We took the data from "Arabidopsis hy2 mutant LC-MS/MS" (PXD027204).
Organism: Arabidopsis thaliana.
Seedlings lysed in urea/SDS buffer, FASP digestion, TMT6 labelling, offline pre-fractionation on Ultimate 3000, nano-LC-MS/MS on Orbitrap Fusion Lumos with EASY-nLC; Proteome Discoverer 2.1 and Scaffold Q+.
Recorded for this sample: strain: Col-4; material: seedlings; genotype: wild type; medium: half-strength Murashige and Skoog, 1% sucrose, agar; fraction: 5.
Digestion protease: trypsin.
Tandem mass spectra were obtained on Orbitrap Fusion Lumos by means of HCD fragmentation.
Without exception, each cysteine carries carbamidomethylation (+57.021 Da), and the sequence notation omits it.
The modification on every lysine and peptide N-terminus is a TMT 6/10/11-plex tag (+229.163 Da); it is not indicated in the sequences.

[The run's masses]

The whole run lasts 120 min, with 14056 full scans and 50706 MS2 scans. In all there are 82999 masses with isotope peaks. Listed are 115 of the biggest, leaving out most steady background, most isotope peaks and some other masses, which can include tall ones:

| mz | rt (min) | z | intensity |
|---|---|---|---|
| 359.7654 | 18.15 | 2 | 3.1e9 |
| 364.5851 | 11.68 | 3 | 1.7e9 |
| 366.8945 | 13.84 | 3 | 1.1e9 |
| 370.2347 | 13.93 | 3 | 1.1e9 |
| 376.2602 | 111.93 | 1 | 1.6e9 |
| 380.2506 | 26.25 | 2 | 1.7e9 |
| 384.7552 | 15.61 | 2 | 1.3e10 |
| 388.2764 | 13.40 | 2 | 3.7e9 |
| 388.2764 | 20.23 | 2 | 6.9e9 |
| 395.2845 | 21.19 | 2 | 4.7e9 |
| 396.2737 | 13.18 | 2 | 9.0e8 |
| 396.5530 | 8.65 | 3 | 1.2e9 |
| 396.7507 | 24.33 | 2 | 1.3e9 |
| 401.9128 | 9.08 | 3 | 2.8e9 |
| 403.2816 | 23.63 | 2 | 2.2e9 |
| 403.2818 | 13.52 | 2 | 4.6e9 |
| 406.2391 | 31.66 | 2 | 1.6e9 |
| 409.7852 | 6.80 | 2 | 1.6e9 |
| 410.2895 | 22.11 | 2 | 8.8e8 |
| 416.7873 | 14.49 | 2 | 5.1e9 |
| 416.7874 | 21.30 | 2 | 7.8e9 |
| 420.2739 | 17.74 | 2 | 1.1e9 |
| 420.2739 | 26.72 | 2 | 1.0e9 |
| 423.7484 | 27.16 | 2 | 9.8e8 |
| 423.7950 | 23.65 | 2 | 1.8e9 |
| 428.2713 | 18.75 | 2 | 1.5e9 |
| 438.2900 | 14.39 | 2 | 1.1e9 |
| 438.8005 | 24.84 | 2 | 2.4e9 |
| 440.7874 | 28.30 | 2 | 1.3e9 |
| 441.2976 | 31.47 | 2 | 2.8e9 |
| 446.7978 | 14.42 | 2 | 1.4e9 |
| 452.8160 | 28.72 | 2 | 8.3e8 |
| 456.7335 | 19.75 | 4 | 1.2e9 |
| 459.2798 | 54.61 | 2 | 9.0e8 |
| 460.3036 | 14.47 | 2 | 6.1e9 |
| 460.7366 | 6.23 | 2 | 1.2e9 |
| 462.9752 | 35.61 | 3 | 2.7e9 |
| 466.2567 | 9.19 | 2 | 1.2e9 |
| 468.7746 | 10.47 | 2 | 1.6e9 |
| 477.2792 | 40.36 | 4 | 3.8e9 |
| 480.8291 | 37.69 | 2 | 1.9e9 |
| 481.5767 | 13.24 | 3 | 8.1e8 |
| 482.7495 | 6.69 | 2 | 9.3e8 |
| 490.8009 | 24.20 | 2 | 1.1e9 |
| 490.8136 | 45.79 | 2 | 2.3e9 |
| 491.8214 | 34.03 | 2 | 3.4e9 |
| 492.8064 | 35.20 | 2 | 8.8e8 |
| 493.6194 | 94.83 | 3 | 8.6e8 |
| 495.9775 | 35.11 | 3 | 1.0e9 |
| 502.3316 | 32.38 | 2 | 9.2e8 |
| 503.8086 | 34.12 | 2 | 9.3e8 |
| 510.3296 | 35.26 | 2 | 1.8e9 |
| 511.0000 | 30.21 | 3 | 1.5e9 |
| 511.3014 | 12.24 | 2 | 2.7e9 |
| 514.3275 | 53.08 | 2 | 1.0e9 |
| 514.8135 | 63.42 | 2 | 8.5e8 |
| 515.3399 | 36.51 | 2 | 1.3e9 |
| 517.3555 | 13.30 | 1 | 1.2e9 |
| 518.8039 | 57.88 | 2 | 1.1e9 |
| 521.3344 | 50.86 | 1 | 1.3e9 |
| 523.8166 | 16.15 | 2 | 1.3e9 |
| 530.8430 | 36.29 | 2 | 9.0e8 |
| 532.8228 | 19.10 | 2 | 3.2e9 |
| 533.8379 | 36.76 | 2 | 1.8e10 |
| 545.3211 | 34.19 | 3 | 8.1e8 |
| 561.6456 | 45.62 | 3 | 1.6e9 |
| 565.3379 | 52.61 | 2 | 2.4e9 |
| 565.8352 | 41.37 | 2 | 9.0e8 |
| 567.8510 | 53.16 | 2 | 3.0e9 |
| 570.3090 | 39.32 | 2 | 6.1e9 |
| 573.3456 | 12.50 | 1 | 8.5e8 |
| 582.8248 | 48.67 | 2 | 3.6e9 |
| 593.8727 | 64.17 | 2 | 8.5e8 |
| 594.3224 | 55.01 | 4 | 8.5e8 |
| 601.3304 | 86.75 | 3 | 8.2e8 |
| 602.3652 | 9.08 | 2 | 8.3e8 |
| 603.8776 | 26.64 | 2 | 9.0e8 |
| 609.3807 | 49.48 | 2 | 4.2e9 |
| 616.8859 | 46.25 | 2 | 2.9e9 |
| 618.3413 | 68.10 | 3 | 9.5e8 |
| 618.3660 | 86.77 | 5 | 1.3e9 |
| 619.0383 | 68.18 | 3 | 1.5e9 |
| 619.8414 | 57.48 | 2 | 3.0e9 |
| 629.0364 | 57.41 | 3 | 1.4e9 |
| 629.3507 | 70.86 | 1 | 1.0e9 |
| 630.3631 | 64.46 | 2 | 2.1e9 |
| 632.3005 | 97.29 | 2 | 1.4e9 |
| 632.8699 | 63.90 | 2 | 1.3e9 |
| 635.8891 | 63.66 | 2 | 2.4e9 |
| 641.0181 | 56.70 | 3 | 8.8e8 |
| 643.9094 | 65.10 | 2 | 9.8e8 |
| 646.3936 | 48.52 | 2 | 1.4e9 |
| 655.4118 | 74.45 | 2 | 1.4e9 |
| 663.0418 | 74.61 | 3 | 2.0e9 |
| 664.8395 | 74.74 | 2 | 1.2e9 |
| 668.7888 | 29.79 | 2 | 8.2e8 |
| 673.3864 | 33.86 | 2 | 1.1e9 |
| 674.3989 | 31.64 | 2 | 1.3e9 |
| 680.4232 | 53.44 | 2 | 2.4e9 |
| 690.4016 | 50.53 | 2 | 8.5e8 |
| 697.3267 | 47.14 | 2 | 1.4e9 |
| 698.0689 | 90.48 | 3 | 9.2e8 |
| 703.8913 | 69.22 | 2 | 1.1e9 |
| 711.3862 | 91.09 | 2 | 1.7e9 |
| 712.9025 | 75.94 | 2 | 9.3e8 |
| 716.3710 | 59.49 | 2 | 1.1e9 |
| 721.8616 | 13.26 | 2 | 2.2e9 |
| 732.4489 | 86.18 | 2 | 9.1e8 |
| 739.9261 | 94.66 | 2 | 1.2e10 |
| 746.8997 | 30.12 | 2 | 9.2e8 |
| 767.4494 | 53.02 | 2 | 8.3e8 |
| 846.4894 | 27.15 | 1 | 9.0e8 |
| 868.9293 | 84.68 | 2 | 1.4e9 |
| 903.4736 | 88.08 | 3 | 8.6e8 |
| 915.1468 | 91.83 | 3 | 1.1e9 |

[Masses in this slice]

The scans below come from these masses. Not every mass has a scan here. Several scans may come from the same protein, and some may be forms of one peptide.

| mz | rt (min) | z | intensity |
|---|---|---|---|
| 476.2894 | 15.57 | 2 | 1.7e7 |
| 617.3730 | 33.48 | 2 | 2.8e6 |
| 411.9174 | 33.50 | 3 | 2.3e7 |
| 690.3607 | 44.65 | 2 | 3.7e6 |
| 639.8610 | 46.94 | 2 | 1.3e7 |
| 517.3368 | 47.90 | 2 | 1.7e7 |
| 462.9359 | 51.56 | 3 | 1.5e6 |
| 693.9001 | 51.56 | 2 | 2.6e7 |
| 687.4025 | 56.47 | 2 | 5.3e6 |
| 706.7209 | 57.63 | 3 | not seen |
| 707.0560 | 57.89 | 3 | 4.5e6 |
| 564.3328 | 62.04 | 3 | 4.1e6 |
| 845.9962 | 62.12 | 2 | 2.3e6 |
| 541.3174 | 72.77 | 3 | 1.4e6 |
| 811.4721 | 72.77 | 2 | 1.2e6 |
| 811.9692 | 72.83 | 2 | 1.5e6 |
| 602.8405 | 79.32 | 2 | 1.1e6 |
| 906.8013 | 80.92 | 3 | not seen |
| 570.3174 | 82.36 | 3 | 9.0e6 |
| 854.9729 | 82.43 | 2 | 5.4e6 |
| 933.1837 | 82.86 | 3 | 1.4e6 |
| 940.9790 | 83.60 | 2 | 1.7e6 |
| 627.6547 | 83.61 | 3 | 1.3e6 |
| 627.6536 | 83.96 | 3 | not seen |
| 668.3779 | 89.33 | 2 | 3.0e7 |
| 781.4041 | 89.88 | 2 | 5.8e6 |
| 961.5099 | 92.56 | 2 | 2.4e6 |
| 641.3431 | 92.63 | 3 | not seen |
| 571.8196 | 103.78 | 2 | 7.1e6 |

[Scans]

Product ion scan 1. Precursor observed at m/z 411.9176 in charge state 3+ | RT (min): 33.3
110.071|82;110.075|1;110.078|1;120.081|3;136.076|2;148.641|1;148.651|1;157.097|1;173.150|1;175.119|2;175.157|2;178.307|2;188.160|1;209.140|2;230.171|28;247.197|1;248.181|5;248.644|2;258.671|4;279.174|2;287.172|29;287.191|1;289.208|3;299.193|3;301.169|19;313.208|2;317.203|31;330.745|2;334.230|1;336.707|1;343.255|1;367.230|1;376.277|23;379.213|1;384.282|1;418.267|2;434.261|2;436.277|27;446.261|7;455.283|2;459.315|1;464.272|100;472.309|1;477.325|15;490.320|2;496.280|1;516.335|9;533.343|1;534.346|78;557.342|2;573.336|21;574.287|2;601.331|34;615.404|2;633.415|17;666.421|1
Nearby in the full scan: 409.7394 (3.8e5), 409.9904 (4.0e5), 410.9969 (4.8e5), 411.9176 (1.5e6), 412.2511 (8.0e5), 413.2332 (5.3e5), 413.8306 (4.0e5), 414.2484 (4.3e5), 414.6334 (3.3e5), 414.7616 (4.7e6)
Possible peptides: {"SFHVGTK": "high, 99%"}
From: ABC transporter G family member 36 (ABCG36, Q9XIE2)
Assignments: y1 at 376.277, y2 at 477.325, y3 at 534.346, y4 at 633.415, b1 at 317.203, b2 at 464.272, b3 at 601.331, b3++ at 301.169, b5++ at 379.213, y2-H2O at 459.315, y3-H2O at 516.335, y3-H2O++ at 258.671, y4-H2O at 615.404, b2-H2O at 446.261, a1 at 289.208, a2 at 436.277, a3 at 573.336, int(VG) at 157.097, imm(H) at 110.071, imm(F) at 120.081, whole tag at 230.171

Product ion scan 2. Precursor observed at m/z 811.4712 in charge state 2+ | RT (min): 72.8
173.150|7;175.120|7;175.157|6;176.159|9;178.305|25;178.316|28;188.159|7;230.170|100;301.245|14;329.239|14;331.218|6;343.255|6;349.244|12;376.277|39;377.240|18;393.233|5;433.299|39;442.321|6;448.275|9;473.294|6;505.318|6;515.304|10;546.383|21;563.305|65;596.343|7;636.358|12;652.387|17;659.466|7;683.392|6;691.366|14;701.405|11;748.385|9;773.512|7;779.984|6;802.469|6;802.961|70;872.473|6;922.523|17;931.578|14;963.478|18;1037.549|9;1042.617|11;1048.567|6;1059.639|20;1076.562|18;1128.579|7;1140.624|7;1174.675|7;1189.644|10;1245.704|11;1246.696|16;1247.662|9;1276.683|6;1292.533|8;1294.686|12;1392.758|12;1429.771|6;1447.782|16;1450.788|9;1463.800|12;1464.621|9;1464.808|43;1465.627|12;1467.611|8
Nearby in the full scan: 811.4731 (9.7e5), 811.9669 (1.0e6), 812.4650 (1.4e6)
Possible peptides: {"FADQGTNLLGK": "high, 99%"}
From: Glutathione S-transferase F12 (GSTF12, Q9FE46)
Assignments: y1 at 376.277, y2 at 433.299, y3 at 546.383, y4 at 659.466, y5 at 773.512, y7 at 931.578, y8 at 1059.639, y9 at 1174.675, y10 at 1245.704, b1 at 377.240, b2 at 448.275, b3 at 563.305, b4 at 691.366, b5 at 748.385, b7 at 963.478, b8 at 1076.562, b9 at 1189.644, y8-NH3 at 1042.617, a1 at 349.244, a8 at 1048.567, parent-H2O++ at 802.469, parent-NH3++ at 802.961, whole tag at 230.170, y10 isotope at 1246.696

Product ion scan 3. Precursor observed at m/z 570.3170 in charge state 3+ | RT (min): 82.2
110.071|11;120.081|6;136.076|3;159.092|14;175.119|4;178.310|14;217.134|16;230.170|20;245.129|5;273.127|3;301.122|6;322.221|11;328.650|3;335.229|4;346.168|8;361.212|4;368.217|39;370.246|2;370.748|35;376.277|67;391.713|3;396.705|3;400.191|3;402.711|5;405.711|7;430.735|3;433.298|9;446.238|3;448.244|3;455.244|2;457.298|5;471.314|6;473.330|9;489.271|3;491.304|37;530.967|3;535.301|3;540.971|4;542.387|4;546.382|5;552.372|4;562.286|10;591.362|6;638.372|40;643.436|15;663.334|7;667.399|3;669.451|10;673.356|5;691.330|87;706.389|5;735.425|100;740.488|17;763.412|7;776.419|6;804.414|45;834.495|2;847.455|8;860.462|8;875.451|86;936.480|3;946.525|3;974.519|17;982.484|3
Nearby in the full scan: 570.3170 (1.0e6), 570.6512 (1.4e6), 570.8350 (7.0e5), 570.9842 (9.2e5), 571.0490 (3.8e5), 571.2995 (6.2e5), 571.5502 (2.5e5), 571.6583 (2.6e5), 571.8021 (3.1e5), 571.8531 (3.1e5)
Possible peptides: {"MSNELAVPFDK": "high, 99%"}
From: ABC transporter G family member 36 (ABCG36, Q9XIE2)
Assignments: y1 at 376.277, y2 at 491.304, y3 at 638.372, y4 at 735.425, y4++ at 368.217, y5 at 834.495, b1 at 361.212, b2 at 448.244, b3 at 562.286, b4 at 691.330, b5 at 804.414, b6 at 875.451, b7 at 974.519, a4 at 663.334, a5 at 776.419, a6 at 847.455, a7 at 946.525, int(PF-CO) at 217.134, int(PF) at 245.129, imm(F) at 120.081, whole tag at 230.170
Looks chimeric with: VCPSHVLDFHPGDAFVVR [z=4] - y1 at 175.119, b2 at 489.271, y5 at 591.362, b4 at 673.356, y6 at 706.389, y7 at 763.412, y8 at 860.462

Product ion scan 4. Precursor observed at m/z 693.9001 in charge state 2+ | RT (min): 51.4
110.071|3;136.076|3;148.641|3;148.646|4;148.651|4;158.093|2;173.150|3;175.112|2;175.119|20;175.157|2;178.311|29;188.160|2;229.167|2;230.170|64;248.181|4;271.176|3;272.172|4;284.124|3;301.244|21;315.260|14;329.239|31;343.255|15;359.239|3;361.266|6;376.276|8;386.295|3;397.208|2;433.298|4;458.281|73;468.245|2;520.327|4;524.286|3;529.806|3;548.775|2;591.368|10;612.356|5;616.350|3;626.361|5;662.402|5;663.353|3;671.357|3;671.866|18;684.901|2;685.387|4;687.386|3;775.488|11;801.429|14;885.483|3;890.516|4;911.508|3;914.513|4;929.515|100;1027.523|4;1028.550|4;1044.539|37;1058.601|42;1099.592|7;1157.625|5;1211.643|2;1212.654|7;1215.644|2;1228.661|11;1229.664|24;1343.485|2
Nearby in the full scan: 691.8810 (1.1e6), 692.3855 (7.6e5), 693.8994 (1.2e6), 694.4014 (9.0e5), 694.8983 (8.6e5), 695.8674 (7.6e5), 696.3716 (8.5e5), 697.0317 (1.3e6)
Possible peptides: {"IN(+0.98)GTANINAIR": "high, 99%"}
From: protein-serine/threonine phosphatase (AT9943_LOCUS18827, A0A7G2F6K7)
Assignments: y1 at 175.119, y3 at 359.239, y9 at 929.515, y10 at 1044.539, b1 at 343.255, b2 at 458.281, b4 at 616.350, b5 at 687.386, b6 at 801.429, b7 at 914.513, b8 at 1028.550, b9 at 1099.592, y1-NH3 at 158.093, y2-NH3 at 271.176, y9-H2O at 911.508, y10-NH3 at 1027.523, a1 at 315.260, parent-NH3++ at 685.387, whole tag at 230.170

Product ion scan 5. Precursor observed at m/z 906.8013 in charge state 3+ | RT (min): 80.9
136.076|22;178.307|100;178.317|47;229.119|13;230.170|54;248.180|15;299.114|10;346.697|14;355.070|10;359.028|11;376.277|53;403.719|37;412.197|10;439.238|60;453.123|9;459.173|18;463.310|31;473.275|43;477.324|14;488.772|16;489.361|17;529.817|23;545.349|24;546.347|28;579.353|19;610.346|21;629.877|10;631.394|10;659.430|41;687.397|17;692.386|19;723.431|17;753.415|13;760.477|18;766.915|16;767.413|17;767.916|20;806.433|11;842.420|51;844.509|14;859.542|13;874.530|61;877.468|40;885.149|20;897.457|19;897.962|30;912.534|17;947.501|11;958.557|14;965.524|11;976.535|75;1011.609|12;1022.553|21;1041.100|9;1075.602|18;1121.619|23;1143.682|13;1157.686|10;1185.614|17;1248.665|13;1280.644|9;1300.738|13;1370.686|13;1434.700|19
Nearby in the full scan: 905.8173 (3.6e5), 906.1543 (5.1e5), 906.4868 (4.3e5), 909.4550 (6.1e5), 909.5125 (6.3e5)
Possible peptides: {"TTLM(+15.99)NAVVEDDVYGNQLM(+15.99)SK": "high, 99%"}
From: ABC transporter G family member 36 (ABCG36, Q9XIE2)
Assignments: y1 at 376.277, y2 at 463.310, y3 at 610.346, y4 at 723.431, y6 at 965.524, y7 at 1022.553, y8 at 1185.614, b3 at 545.349, b4 at 692.386, b5 at 806.433, b6 at 877.468, b7 at 976.535, b8 at 1075.602, b11 at 1434.700, y3-CH4SO at 546.347, y4-CH4SO at 659.430, y7-CH4SO at 958.557, y8-CH4SO at 1121.619, b7-CH4SO at 912.534, b8-CH4SO at 1011.609, int(VEDD) at 459.173, imm(Y) at 136.076, whole tag at 230.170

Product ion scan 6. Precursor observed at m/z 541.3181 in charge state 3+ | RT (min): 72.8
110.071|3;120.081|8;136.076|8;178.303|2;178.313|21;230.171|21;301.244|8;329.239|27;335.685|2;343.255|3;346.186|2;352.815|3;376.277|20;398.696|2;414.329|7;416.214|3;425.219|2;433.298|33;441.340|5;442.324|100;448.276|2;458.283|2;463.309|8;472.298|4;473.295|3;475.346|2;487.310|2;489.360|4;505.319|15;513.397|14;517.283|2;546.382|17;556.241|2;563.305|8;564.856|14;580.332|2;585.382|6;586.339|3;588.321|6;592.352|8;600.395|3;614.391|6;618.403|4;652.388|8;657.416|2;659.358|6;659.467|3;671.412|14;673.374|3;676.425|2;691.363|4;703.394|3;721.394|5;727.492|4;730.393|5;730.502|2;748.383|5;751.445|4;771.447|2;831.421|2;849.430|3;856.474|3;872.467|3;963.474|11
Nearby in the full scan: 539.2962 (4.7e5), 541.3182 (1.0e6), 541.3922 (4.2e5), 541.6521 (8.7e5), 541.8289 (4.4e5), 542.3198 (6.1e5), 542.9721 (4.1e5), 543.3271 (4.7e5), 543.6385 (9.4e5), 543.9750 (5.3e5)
Same neutral mass as scan 2, in a different charge state and at about the same time. Shared peaks include that scan's b3, b4, b5, b7, y1, y2, y3 and y4.
Possible peptides: {"FADQGTNLLGK": "high, 99%"}
From: Glutathione S-transferase F12 (GSTF12, Q9FE46)
Assignments: y1 at 376.277, y2 at 433.298, y3 at 546.382, y4 at 659.467, b2 at 448.276, b3 at 563.305, b4 at 691.363, b5 at 748.383, b6 at 849.430, b7 at 963.474, b6-H2O at 831.421, imm(F) at 120.081, whole tag at 230.171

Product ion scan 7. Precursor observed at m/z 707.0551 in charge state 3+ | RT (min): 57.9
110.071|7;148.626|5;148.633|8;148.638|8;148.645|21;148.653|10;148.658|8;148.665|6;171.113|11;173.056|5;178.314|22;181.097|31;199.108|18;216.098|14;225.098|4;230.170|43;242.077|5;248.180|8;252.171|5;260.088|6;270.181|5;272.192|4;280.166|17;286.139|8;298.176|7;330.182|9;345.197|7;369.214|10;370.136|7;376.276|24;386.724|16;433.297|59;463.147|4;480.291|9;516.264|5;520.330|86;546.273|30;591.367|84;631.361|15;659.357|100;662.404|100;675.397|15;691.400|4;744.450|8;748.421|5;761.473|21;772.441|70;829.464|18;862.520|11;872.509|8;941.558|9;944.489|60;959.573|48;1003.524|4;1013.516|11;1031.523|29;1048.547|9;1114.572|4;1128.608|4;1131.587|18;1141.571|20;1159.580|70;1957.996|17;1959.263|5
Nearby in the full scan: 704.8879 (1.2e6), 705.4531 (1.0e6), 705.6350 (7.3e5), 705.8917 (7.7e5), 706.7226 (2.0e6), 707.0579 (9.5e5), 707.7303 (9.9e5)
Possible peptides: {"DSNLLGDSQPTVAASGK via the M+1 peak": "high, 99%"}
From: SIT4 phosphatase-associated family protein (AXX17_At1g07730, A0A178WMU8)
Assignments: y1 at 376.276, y2 at 433.297, y3 at 520.330, y4 at 591.367, y5 at 662.404, y6 at 761.473, y7 at 862.520, y8 at 959.573, y8++ at 480.291, b1 at 345.197, b3 at 546.273, b4 at 659.357, b5 at 772.441, b6 at 829.464, b7 at 944.489, b8 at 1031.523, b9 at 1159.580, y6-NH3 at 744.450, y8-H2O at 941.558, b8-H2O at 1013.516, b9-H2O at 1141.571, a4 at 631.361, a8 at 1003.524, a9 at 1131.587, int(LG) at 171.113, int(GD) at 173.056, int(PT-H2O) at 181.097, int(PT) at 199.108, int(SQ) at 216.098, int(GDS-H2O) at 242.077, int(GDS) at 260.088, int(PTV-H2O) at 280.166, int(LGD) at 286.139, int(PTV) at 298.176, int(PTVA) at 369.214, whole tag at 230.170

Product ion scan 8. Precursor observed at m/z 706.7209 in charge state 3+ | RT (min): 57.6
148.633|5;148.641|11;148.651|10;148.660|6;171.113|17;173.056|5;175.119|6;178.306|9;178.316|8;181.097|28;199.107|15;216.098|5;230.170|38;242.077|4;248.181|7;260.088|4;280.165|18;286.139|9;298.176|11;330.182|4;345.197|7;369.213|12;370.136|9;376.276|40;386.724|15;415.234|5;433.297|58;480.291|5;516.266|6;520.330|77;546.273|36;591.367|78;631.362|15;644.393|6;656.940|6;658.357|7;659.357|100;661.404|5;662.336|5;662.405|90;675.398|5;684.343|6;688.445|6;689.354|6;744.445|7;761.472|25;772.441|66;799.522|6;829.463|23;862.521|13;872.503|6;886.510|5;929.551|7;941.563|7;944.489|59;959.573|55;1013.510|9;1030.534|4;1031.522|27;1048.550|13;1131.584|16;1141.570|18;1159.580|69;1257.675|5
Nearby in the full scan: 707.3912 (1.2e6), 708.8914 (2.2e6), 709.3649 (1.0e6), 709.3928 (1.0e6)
Possible peptides: {"DSNLLGDSQPTVAASGK": "high, 99%"}
From: SIT4 phosphatase-associated family protein (AXX17_At1g07730, A0A178WMU8)
Assignments: y1 at 376.276, y2 at 433.297, y3 at 520.330, y4 at 591.367, y5 at 662.405, y6 at 761.472, y7 at 862.521, y8 at 959.573, y8++ at 480.291, b1 at 345.197, b3 at 546.273, b4 at 659.357, b5 at 772.441, b6 at 829.463, b7 at 944.489, b8 at 1031.522, b9 at 1159.580, y5-H2O at 644.393, y6-NH3 at 744.445, y8-H2O at 941.563, b8-H2O at 1013.510, b9-H2O at 1141.570, a4 at 631.362, a9 at 1131.584, int(LG) at 171.113, int(GD) at 173.056, int(PT-H2O) at 181.097, int(PT) at 199.107, int(SQ) at 216.098, int(GDS-H2O) at 242.077, int(GDS) at 260.088, int(PTV-H2O) at 280.165, int(LGD) at 286.139, int(PTV) at 298.176, int(PTVA) at 369.213, whole tag at 230.170

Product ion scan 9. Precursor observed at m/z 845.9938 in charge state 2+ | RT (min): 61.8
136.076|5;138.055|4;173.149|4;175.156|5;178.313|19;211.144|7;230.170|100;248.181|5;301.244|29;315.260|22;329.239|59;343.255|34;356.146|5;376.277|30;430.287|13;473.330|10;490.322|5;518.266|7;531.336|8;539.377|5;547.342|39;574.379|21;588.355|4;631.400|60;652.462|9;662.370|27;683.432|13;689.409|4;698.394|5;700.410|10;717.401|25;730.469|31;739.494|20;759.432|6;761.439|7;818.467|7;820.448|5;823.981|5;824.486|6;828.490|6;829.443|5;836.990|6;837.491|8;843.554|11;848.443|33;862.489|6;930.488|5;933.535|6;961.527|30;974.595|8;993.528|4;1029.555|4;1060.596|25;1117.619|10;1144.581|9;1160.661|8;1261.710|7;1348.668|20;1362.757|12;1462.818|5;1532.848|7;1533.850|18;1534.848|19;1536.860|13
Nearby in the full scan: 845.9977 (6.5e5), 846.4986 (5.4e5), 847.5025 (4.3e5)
Possible peptides: {"VTTGEMIVGPTK": "high, 99%"}
From: ABC transporter G family member 36 (ABCG36, Q9XIE2) (or a close relative)
Assignments: y1 at 376.277, y3 at 574.379, y4 at 631.400, y5 at 730.469, y6 at 843.554, y7 at 974.595, y9 at 1160.661, y10 at 1261.710, y11 at 1362.757, b1 at 329.239, b2 at 430.287, b3 at 531.336, b4 at 588.355, b5 at 717.401, b6 at 848.443, b7 at 961.527, b8 at 1060.596, b9 at 1117.619, a1 at 301.244, a5 at 689.409, a6 at 820.448, a7 at 933.535, parent-H2O++ at 836.990, parent-NH3++ at 837.491, whole tag at 230.170

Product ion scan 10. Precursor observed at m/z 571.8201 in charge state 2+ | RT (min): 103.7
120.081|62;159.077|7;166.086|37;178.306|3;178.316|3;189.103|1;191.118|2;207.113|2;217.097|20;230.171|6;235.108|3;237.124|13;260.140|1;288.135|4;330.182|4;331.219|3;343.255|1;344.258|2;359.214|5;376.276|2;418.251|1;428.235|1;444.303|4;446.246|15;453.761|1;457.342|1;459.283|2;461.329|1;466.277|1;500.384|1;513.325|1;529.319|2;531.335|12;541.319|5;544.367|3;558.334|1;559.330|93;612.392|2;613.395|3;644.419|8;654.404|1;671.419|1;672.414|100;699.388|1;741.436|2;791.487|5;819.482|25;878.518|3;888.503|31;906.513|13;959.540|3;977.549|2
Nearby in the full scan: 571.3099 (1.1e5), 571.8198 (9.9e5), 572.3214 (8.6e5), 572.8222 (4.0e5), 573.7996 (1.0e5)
Possible peptides: {"ESLIFSAF": "high, 99%"}
From: ABC transporter G family member 36 (ABCG36, Q9XIE2) (or a close relative)
Assignments: y1 at 166.086, y2 at 237.124, b1 at 359.214, b2 at 446.246, b3 at 559.330, b4 at 672.414, b5 at 819.482, b6 at 906.513, b7 at 977.549, b2-H2O at 428.235, b3-H2O at 541.319, b4-H2O at 654.404, b6-H2O at 888.503, b7-H2O at 959.540, a1 at 331.219, a2 at 418.251, a3 at 531.335, a4 at 644.419, a5 at 791.487, a6 at 878.518, int(SA) at 159.077, int(FS-CO) at 207.113, int(FS-H2O) at 217.097, int(FS) at 235.108, imm(F) at 120.081, whole tag at 230.171

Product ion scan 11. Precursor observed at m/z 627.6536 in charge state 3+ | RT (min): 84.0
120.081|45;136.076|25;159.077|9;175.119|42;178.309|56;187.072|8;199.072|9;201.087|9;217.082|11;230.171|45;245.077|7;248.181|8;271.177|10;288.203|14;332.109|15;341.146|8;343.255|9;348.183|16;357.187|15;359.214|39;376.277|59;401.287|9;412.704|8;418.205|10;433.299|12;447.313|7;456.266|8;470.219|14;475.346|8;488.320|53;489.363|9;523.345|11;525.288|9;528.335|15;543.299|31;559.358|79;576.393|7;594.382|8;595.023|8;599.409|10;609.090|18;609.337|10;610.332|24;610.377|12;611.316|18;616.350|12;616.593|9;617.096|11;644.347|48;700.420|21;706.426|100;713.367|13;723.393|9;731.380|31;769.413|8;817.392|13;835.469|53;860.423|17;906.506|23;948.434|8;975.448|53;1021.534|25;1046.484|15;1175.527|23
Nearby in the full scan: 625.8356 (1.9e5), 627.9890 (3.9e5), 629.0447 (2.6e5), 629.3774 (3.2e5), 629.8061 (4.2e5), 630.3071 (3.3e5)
Possible peptides: {"EPSTSEDAEFASILR": "high, 99%"}
From: Retinal-binding protein (TOPTELOMERE.1, F4K7W6)
Assignments: y1 at 175.119, y2 at 288.203, y3 at 401.287, y4 at 488.320, y5 at 559.358, y6 at 706.426, y7 at 835.469, y8 at 906.506, y9 at 1021.534, b1 at 359.214, b2 at 456.266, b3 at 543.299, b4 at 644.347, b5 at 731.380, b6 at 860.423, b7 at 975.448, b8 at 1046.484, b9 at 1175.527, y2-NH3 at 271.177, b3-H2O at 525.288, b5-H2O at 713.367, a4 at 616.350, int(AS) at 159.077, int(DA) at 187.072, int(SE-H2O) at 199.072, int(AE) at 201.087, int(SE) at 217.082, int(ED) at 245.077, int(SED) at 332.109, imm(F) at 120.081, whole tag at 230.171

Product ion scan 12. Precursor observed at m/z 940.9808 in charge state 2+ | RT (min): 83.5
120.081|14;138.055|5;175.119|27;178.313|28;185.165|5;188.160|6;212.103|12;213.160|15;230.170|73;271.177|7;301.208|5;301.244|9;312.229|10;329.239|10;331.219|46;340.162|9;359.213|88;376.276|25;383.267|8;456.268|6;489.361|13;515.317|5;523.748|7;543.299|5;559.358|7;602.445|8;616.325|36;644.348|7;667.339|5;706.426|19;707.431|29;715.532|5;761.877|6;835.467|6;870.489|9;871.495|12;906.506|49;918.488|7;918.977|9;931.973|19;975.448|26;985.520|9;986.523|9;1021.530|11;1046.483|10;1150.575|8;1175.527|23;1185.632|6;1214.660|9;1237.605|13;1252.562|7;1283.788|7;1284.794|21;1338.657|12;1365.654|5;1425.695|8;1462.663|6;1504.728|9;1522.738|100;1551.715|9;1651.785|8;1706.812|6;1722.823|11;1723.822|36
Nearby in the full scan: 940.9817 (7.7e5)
The same neutral mass as scan 11, in a different charge state and at about the same time. The peaks in common include scan 11's b8, b9, y1, y5, y6, y7, y8 and y9.
Possible peptides: {"EPSTSEDAEFASILR": "high, 99%"}
From: Retinal-binding protein (TOPTELOMERE.1, F4K7W6)
Assignments: y1 at 175.119, y5 at 559.358, y6 at 706.426, y7 at 835.467, y8 at 906.506, y9 at 1021.530, y10 at 1150.575, y11 at 1237.605, y12 at 1338.657, y13 at 1425.695, y14 at 1522.738, y14++ at 761.877, b1 at 359.213, b2 at 456.268, b3 at 543.299, b4 at 644.348, b7 at 975.448, b8 at 1046.483, b9 at 1175.527, y2-NH3 at 271.177, y14-H2O at 1504.728, b12-H2O at 1462.663, a1 at 331.219, parent-H2O++ at 931.973, imm(F) at 120.081, whole tag at 230.170

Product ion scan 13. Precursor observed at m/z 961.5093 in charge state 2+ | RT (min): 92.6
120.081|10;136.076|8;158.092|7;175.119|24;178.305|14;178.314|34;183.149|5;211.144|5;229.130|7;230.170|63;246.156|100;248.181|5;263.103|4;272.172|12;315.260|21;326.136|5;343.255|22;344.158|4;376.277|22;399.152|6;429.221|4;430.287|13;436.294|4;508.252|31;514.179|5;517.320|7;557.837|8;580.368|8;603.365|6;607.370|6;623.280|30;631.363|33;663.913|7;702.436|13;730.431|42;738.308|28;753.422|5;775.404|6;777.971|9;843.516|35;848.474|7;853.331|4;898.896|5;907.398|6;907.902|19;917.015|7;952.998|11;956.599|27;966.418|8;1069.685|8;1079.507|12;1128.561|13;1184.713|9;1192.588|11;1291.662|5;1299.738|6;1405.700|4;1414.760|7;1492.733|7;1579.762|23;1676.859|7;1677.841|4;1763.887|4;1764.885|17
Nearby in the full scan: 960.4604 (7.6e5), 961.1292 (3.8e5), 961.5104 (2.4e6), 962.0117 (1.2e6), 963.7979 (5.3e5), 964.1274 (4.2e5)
Possible peptides: {"ISSNVILLDDDFDAR": "high, 99%"}
From: Probable inactive receptor kinase At1g27190 (At1g27190, O04567)
Assignments: y1 at 175.119, y2 at 246.156, y4 at 508.252, y5 at 623.280, y6 at 738.308, y7 at 853.331, y8 at 966.418, y9 at 1079.507, y10 at 1192.588, y11 at 1291.662, y12 at 1405.700, y13 at 1492.733, y14 at 1579.762, b1 at 343.255, b2 at 430.287, b3 at 517.320, b4 at 631.363, b5 at 730.431, b6 at 843.516, b7 at 956.599, b8 at 1069.685, b9 at 1184.713, b10 at 1299.738, b11 at 1414.760, b13 at 1676.859, y1-NH3 at 158.092, y2-NH3 at 229.130, y3-NH3 at 344.158, a1 at 315.260, a4 at 603.365, a5 at 702.436, parent-NH3++ at 952.998, int(DF) at 263.103, imm(F) at 120.081, whole tag at 230.170

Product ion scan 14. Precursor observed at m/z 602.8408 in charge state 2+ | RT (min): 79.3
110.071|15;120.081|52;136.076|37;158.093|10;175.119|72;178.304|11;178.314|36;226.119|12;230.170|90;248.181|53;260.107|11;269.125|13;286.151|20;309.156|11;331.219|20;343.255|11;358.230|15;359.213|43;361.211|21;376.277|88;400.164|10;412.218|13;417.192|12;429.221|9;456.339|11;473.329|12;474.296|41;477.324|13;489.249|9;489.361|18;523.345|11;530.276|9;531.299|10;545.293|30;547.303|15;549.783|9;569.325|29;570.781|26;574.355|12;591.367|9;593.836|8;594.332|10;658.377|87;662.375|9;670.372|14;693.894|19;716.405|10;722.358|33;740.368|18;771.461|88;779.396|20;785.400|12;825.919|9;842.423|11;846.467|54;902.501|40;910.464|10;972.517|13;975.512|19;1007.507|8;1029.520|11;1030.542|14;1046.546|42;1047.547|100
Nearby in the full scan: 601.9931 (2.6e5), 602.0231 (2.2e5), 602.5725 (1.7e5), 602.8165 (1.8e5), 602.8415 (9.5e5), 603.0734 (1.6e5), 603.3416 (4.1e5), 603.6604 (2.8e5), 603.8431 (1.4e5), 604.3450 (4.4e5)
Possible peptides: {"EWLLMQR": "high, 99%"}
From: ABC transporter G family member 36 (ABCG36, Q9XIE2)
Assignments: y1 at 175.119, y4 at 547.303, y6 at 846.467, b1 at 359.213, b2 at 545.293, b3 at 658.377, b4 at 771.461, b5 at 902.501, y1-NH3 at 158.093, y2-NH3 at 286.151, y3-NH3 at 417.192, y4-NH3 at 530.276, a1 at 331.219, parent-H2O++ at 593.836, parent-NH3++ at 594.332, whole tag at 230.170

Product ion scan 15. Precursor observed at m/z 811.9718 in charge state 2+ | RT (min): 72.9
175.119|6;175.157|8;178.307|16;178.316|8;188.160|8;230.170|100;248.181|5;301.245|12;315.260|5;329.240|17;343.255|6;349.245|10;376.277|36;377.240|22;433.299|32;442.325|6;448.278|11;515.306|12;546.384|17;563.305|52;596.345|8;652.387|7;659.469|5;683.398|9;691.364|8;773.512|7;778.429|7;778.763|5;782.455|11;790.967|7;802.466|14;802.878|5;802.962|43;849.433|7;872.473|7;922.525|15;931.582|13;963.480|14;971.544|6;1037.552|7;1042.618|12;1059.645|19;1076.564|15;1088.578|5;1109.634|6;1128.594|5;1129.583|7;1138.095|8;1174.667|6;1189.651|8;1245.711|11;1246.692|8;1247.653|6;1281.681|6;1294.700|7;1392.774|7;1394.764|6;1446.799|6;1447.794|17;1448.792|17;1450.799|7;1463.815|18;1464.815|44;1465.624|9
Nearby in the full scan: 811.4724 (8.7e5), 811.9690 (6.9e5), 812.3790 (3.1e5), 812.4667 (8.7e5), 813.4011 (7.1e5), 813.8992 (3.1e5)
Possible peptides: {"FADQGTNLLGK via the M+1 peak": "high, 99%"}
From: Glutathione S-transferase F12 (GSTF12, Q9FE46)
Assignments: y1 at 376.277, y2 at 433.299, y3 at 546.384, y4 at 659.469, y5 at 773.512, y7 at 931.582, y8 at 1059.645, y9 at 1174.667, y10 at 1245.711, b1 at 377.240, b2 at 448.278, b3 at 563.305, b4 at 691.364, b6 at 849.433, b7 at 963.480, b8 at 1076.564, b9 at 1189.651, y8-NH3 at 1042.618, a1 at 349.245, parent-H2O++ at 802.466, parent-NH3++ at 802.962, whole tag at 230.170

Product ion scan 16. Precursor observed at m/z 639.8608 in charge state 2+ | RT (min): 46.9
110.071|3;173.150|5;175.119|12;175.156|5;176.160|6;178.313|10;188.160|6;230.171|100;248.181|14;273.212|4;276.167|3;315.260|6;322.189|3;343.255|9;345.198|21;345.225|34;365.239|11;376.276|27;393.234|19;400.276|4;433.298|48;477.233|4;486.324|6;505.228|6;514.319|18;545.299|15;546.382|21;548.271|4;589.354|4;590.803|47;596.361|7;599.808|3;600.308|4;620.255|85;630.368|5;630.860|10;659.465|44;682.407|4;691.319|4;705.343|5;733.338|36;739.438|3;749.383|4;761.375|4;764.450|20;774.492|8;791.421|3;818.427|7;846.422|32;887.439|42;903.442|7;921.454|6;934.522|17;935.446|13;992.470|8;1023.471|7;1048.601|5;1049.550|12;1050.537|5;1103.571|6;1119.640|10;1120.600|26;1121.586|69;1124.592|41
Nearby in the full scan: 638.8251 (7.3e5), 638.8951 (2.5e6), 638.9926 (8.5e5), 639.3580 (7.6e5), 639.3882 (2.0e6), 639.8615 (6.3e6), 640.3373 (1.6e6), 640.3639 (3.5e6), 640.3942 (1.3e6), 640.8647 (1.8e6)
Possible peptides: {"DCDLIGK": "high, 99%"}
From: SIT4 phosphatase-associated family protein (AXX17_At1g07730, A0A178WMU8)
Assignments: y1 at 376.276, y2 at 433.298, y3 at 546.382, y4 at 659.465, y5 at 774.492, y6 at 934.522, b1 at 345.198, b2 at 505.228, b3 at 620.255, b4 at 733.338, b5 at 846.422, b6 at 903.442, a2 at 477.233, a4 at 705.343, a5 at 818.427, parent-H2O++ at 630.860, whole tag at 230.171
Looks chimeric with: YPVCADGLR [z=2] - y1 at 175.119, y3 at 345.225, b3 at 589.354, y6 at 691.319, b4 at 749.383, y8 at 887.439, b6 at 935.446, b7 at 992.470

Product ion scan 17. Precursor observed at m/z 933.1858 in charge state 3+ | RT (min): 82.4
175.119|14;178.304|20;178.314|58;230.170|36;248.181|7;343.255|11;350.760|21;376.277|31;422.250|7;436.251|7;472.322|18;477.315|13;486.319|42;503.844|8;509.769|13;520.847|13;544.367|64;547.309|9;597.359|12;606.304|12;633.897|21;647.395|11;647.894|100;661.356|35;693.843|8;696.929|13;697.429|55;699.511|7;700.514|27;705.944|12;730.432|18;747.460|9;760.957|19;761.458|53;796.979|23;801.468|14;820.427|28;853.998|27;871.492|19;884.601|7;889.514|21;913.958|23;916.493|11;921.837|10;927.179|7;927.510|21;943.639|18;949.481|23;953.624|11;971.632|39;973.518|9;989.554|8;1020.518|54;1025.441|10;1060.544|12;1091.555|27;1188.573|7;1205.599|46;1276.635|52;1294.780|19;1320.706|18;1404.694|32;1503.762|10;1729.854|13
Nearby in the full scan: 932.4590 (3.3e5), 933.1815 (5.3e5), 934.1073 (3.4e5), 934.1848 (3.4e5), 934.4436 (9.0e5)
Possible peptides: {"LKPSSPPEVQANAAETLCAISR": "high, 99%"}
From: SIT4 phosphatase-associated family protein (AXX17_At1g07730, A0A178WMU8)
Assignments: y1 at 175.119, y5 at 606.304, y8 at 949.481, y9 at 1020.518, y10 at 1091.555, y11 at 1205.599, y12 at 1276.635, y13 at 1404.694, y14 at 1503.762, y16 at 1729.854, y17++ at 913.958, b1 at 343.255, b2 at 700.514, b2++ at 350.760, b4 at 884.601, b5 at 971.632, b5++ at 486.319, b8 at 1294.780, b8++ at 647.894, b9++ at 697.429, b10++ at 761.458, b11++ at 796.979, b12++ at 853.998, b13++ at 889.514, b15++ at 989.554, y11-NH3 at 1188.573, y13-H2O++ at 693.843, b5-H2O at 953.624, b5-H2O++ at 477.315, a5 at 943.639, parent-H2O+++ at 927.179, parent-NH3+++ at 927.510, whole tag at 230.170

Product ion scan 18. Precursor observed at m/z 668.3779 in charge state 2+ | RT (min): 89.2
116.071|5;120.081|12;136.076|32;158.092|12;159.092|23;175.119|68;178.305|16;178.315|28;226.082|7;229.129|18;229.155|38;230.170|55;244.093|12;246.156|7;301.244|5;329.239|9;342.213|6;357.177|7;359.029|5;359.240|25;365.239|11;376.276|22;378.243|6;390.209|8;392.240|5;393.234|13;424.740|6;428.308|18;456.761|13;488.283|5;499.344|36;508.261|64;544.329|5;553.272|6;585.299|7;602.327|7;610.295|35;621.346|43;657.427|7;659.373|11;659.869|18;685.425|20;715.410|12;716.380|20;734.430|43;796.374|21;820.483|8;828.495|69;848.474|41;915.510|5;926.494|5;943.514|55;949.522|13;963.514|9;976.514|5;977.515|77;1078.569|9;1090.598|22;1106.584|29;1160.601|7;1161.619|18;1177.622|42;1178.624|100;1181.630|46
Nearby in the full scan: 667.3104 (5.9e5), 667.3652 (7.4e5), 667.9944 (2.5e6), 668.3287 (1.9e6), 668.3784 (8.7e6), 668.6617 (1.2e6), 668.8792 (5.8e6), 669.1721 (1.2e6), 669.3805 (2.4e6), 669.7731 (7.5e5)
Possible peptides: {"YDLLNELAR": "high, 99%"}
From: ABC transporter G family member 36 (ABCG36, Q9XIE2) (or a close relative)
Assignments: y1 at 175.119, y2 at 246.156, y3 at 359.240, y4 at 488.283, y5 at 602.327, y6 at 715.410, y7 at 828.495, y8 at 943.514, b1 at 393.234, b2 at 508.261, b3 at 621.346, b4 at 734.430, b5 at 848.474, b6 at 977.515, b7 at 1090.598, y1-NH3 at 158.092, y2-NH3 at 229.129, y3-NH3 at 342.213, y5-NH3 at 585.299, y8-NH3 at 926.494, a1 at 365.239, a5 at 820.483, a6 at 949.522, parent-H2O++ at 659.373, parent-NH3++ at 659.869, int(NE-H2O) at 226.082, int(NE) at 244.093, int(LNE) at 357.177, imm(Y) at 136.076, whole tag at 230.170

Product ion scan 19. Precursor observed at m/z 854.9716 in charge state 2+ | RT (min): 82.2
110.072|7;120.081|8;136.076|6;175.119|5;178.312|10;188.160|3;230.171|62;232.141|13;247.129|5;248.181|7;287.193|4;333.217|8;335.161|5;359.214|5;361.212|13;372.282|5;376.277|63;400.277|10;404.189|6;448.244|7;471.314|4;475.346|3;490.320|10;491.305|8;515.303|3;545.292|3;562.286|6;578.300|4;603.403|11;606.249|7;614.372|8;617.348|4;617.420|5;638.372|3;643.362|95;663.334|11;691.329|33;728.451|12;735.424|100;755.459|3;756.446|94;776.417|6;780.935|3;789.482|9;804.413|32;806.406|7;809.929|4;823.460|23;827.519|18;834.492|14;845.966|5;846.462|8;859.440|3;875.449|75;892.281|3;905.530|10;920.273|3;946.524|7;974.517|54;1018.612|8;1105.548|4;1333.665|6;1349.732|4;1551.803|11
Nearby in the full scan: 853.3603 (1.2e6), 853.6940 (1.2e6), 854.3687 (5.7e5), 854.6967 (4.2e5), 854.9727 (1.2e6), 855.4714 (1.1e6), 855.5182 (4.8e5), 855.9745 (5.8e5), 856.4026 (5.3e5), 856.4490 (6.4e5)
The same neutral mass as scan 3, in a different charge state and at about the same time. The peaks in common include that scan's b5, b6, b7, y1, y2, y3, y4 and y5.
Possible peptides: {"MSNELAVPFDK": "high, 99%"}
From: ABC transporter G family member 36 (ABCG36, Q9XIE2)
Assignments: y1 at 376.277, y2 at 491.305, y3 at 638.372, y4 at 735.424, y5 at 834.492, y6 at 905.530, y7 at 1018.612, b1 at 361.212, b2 at 448.244, b3 at 562.286, b4 at 691.329, b5 at 804.413, b6 at 875.449, b7 at 974.517, b10 at 1333.665, a1 at 333.217, a4 at 663.334, a5 at 776.417, a7 at 946.524, parent-H2O++ at 845.966, parent-NH3++ at 846.462, imm(F) at 120.081, whole tag at 230.171

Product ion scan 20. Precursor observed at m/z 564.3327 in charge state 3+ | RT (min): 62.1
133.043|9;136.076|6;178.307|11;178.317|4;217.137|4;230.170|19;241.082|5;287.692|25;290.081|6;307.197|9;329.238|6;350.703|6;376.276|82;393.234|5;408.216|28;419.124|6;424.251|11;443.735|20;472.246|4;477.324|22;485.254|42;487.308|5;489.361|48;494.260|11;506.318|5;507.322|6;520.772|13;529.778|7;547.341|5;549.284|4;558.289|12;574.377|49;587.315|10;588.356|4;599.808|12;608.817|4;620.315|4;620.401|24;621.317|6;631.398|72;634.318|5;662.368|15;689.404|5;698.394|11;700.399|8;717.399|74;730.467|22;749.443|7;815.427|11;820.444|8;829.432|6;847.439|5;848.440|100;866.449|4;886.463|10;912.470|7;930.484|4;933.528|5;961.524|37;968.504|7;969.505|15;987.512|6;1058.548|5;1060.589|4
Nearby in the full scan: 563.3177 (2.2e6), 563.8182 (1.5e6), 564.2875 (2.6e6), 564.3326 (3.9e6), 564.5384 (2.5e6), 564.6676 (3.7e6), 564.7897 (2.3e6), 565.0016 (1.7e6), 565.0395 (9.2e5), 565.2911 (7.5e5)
Same neutral mass as scan 9, in a different charge state and at about the same time. Shared peaks include scan 9's b5, b6, b7, b8, y1, y3, y4 and y5.
Possible peptides: {"VTTGEMIVGPTK": "high, 99%"}
From: ABC transporter G family member 36 (ABCG36, Q9XIE2) (or a close relative)
Assignments: y1 at 376.276, y2 at 477.324, y3 at 574.377, y3++ at 287.692, y4 at 631.398, y5 at 730.467, b1 at 329.238, b4 at 588.356, b5 at 717.399, b6 at 848.440, b7 at 961.524, b8 at 1060.589, y4-H2O++ at 307.197, a5 at 689.404, a6 at 820.444, a7 at 933.528, whole tag at 230.170

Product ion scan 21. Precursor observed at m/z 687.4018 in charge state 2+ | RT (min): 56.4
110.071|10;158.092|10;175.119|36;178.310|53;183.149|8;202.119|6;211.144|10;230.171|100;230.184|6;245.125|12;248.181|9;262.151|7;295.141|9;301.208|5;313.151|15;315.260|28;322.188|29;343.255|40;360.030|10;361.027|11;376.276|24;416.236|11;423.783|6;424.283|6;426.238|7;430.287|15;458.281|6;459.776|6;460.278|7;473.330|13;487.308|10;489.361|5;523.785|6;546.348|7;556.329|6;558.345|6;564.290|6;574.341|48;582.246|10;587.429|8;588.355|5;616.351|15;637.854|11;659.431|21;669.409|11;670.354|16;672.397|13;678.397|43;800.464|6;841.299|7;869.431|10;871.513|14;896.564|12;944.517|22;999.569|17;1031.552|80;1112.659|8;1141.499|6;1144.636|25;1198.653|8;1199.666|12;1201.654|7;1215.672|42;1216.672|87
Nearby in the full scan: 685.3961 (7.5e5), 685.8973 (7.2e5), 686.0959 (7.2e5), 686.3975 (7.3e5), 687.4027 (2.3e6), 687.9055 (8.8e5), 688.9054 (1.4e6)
Possible peptides: {"LSGSIPSQLSR": "high, 99%"}
From: Probable inactive receptor kinase At1g27190 (At1g27190, O04567)
Assignments: y1 at 175.119, y2 at 262.151, y7 at 800.464, y9 at 944.517, y10 at 1031.552, b1 at 343.255, b2 at 430.287, b3 at 487.308, b4 at 574.341, b7 at 871.513, b8 at 999.569, b9 at 1112.659, y1-NH3 at 158.092, y2-NH3 at 245.125, y6-NH3 at 670.354, b4-H2O at 556.329, b5-H2O at 669.409, a1 at 315.260, a4 at 546.348, parent-H2O++ at 678.397, int(PSQ-H2O) at 295.141, int(PSQ) at 313.151, int(IPSQ) at 426.238, whole tag at 230.171

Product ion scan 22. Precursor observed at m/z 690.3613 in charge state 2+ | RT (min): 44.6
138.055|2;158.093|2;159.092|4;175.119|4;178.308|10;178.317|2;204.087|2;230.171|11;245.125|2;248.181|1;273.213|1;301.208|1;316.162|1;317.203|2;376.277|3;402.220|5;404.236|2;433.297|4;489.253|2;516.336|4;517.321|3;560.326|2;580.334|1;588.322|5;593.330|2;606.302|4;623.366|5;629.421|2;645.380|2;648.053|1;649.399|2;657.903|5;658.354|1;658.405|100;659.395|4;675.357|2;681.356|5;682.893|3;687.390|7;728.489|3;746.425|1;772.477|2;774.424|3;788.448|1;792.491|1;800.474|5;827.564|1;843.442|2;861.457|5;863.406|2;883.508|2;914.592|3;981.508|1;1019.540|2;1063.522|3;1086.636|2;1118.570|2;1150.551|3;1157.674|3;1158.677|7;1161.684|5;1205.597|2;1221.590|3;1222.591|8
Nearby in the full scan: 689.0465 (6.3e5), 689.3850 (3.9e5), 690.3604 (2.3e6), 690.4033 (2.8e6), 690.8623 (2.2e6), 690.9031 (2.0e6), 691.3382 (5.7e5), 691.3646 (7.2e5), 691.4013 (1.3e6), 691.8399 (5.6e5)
Possible peptides: {"SSLQESWASR": "high, 99%"}
From: protein-serine/threonine phosphatase (AT9943_LOCUS18827, A0A7G2F6K7)
Assignments: y1 at 175.119, y5 at 606.302, y7 at 863.406, y9 at 1063.522, b1 at 317.203, b2 at 404.236, b3 at 517.321, b4 at 645.380, b5 at 774.424, b6 at 861.457, b8 at 1118.570, b9 at 1205.597, y1-NH3 at 158.093, y2-NH3 at 245.125, y3-NH3 at 316.162, b6-H2O at 843.442, a5 at 746.425, parent-H2O++ at 681.356, imm(W) at 159.092, whole tag at 230.171
Looks chimeric with: GDSVVLM(+15.99)GK [z=2] - y1 at 376.277, b2 at 402.220, y2 at 433.297, b3 at 489.253, y3 at 580.334, b4 at 588.322, b5 at 687.390, y5 at 792.491, b6 at 800.474

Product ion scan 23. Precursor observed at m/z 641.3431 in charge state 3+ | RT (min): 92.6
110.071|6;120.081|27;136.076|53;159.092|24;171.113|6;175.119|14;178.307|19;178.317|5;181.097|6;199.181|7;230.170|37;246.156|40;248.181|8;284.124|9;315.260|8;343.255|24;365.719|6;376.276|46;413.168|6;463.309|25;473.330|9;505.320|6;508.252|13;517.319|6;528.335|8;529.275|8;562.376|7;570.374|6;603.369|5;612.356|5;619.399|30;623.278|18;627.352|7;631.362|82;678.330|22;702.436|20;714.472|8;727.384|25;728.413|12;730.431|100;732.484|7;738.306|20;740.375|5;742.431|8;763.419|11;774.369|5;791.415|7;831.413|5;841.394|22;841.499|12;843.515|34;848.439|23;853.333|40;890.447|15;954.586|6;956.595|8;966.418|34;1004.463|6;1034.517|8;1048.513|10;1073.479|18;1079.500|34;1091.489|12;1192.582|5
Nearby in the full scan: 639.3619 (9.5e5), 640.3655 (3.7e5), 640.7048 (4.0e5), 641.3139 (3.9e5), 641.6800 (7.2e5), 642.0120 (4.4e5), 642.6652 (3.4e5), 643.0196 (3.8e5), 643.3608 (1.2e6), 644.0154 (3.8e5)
Same neutral mass as scan 13, in a different charge state and at about the same time. Recurring here: that scan's y2, y4, y5, y6, y7, y8, y9 and y10.
Possible peptides: {"ISSNVILLDDDFDAR": "high, 99%"}
From: Probable inactive receptor kinase At1g27190 (At1g27190, O04567)
Assignments: y1 at 175.119, y2 at 246.156, y3++ at 181.097, y4 at 508.252, y5 at 623.278, y6 at 738.306, y7 at 853.333, y8 at 966.418, y9 at 1079.500, y10 at 1192.582, b1 at 343.255, b3 at 517.319, b4 at 631.362, b5 at 730.431, b6 at 843.515, b7 at 956.595, a1 at 315.260, a4 at 603.369, a5 at 702.436, imm(F) at 120.081, whole tag at 230.170

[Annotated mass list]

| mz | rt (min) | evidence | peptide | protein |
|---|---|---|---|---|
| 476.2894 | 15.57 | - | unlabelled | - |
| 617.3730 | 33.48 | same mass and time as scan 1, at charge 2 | SFHVGTK | ABCG36 |
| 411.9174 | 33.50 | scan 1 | SFHVGTK | ABCG36 |
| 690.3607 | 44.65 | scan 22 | SSLQESWASR | protein-serine/threonine phosphatase (A0A7G2F6K7) |
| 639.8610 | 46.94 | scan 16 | DCDLIGK | SIT4 phosphatase-associated family protein (A0A178WMU8) |
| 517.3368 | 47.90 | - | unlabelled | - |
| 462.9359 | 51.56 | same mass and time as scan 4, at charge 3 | IN(+0.98)GTANINAIR | protein-serine/threonine phosphatase (A0A7G2F6K7) |
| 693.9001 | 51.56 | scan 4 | IN(+0.98)GTANINAIR | protein-serine/threonine phosphatase (A0A7G2F6K7) |
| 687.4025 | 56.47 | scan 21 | LSGSIPSQLSR | At1g27190 |
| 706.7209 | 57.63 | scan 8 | DSNLLGDSQPTVAASGK | SIT4 phosphatase-associated family protein (A0A178WMU8) |
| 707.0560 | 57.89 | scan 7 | DSNLLGDSQPTVAASGK via the M+1 peak | SIT4 phosphatase-associated family protein (A0A178WMU8) |
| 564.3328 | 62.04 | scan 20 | VTTGEMIVGPTK | ABCG36 (or a close relative) |
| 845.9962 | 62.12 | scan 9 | VTTGEMIVGPTK | ABCG36 (or a close relative) |
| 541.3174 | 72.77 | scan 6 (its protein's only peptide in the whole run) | FADQGTNLLGK | GSTF12 (rests on one peptide) |
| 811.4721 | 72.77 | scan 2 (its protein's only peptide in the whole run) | FADQGTNLLGK | GSTF12 (rests on one peptide) |
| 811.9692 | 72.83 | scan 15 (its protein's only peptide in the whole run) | FADQGTNLLGK via the M+1 peak | GSTF12 (rests on one peptide) |
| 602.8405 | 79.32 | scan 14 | EWLLMQR | ABCG36 |
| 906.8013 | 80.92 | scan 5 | TTLM(+15.99)NAVVEDDVYGNQLM(+15.99)SK | ABCG36 |
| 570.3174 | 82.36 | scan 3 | MSNELAVPFDK | ABCG36 |
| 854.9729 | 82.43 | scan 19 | MSNELAVPFDK | ABCG36 |
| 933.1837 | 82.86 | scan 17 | LKPSSPPEVQANAAETLCAISR | SIT4 phosphatase-associated family protein (A0A178WMU8) |
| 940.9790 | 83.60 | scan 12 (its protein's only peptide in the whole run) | EPSTSEDAEFASILR | TOPTELOMERE.1 (rests on one peptide) |
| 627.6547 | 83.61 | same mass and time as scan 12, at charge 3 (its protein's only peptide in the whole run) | EPSTSEDAEFASILR | TOPTELOMERE.1 (rests on one peptide) |
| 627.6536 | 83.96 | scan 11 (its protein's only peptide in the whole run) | EPSTSEDAEFASILR | TOPTELOMERE.1 (rests on one peptide) |
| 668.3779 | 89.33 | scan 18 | YDLLNELAR | ABCG36 (or a close relative) |
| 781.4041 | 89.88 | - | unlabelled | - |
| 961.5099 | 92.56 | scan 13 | ISSNVILLDDDFDAR | At1g27190 |
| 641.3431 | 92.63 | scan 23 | ISSNVILLDDDFDAR | At1g27190 |
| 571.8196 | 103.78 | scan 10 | ESLIFSAF | ABCG36 (or a close relative) |

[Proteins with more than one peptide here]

- Scans 1, 3, 5, 9, 10, 14, 18, 19 and 20: 7 peptides of ABC transporter G family member 36 (ABCG36, Q9XIE2). These scans cover residues 69-88, 279-287, 351-362, 486-503, 531-537 and 971-978 of its 1469 residues. 3 of the peptides could also come from a close relative.
- Scans 4 and 22: 2 peptides of protein-serine/threonine phosphatase (AT9943_LOCUS18827, A0A7G2F6K7). These scans cover residues 499-508 and 548-558 of its 688 residues.
- Scans 7, 8, 16 and 17: 3 peptides of SIT4 phosphatase-associated family protein (AXX17_At1g07730, A0A178WMU8). These scans cover residues 201-222, 406-412 and 419-435 of its 816 residues.
- Scans 13, 21 and 23: 2 peptides of Probable inactive receptor kinase At1g27190 (At1g27190, O04567). These scans cover residues 157-167 and 427-441 of its 601 residues.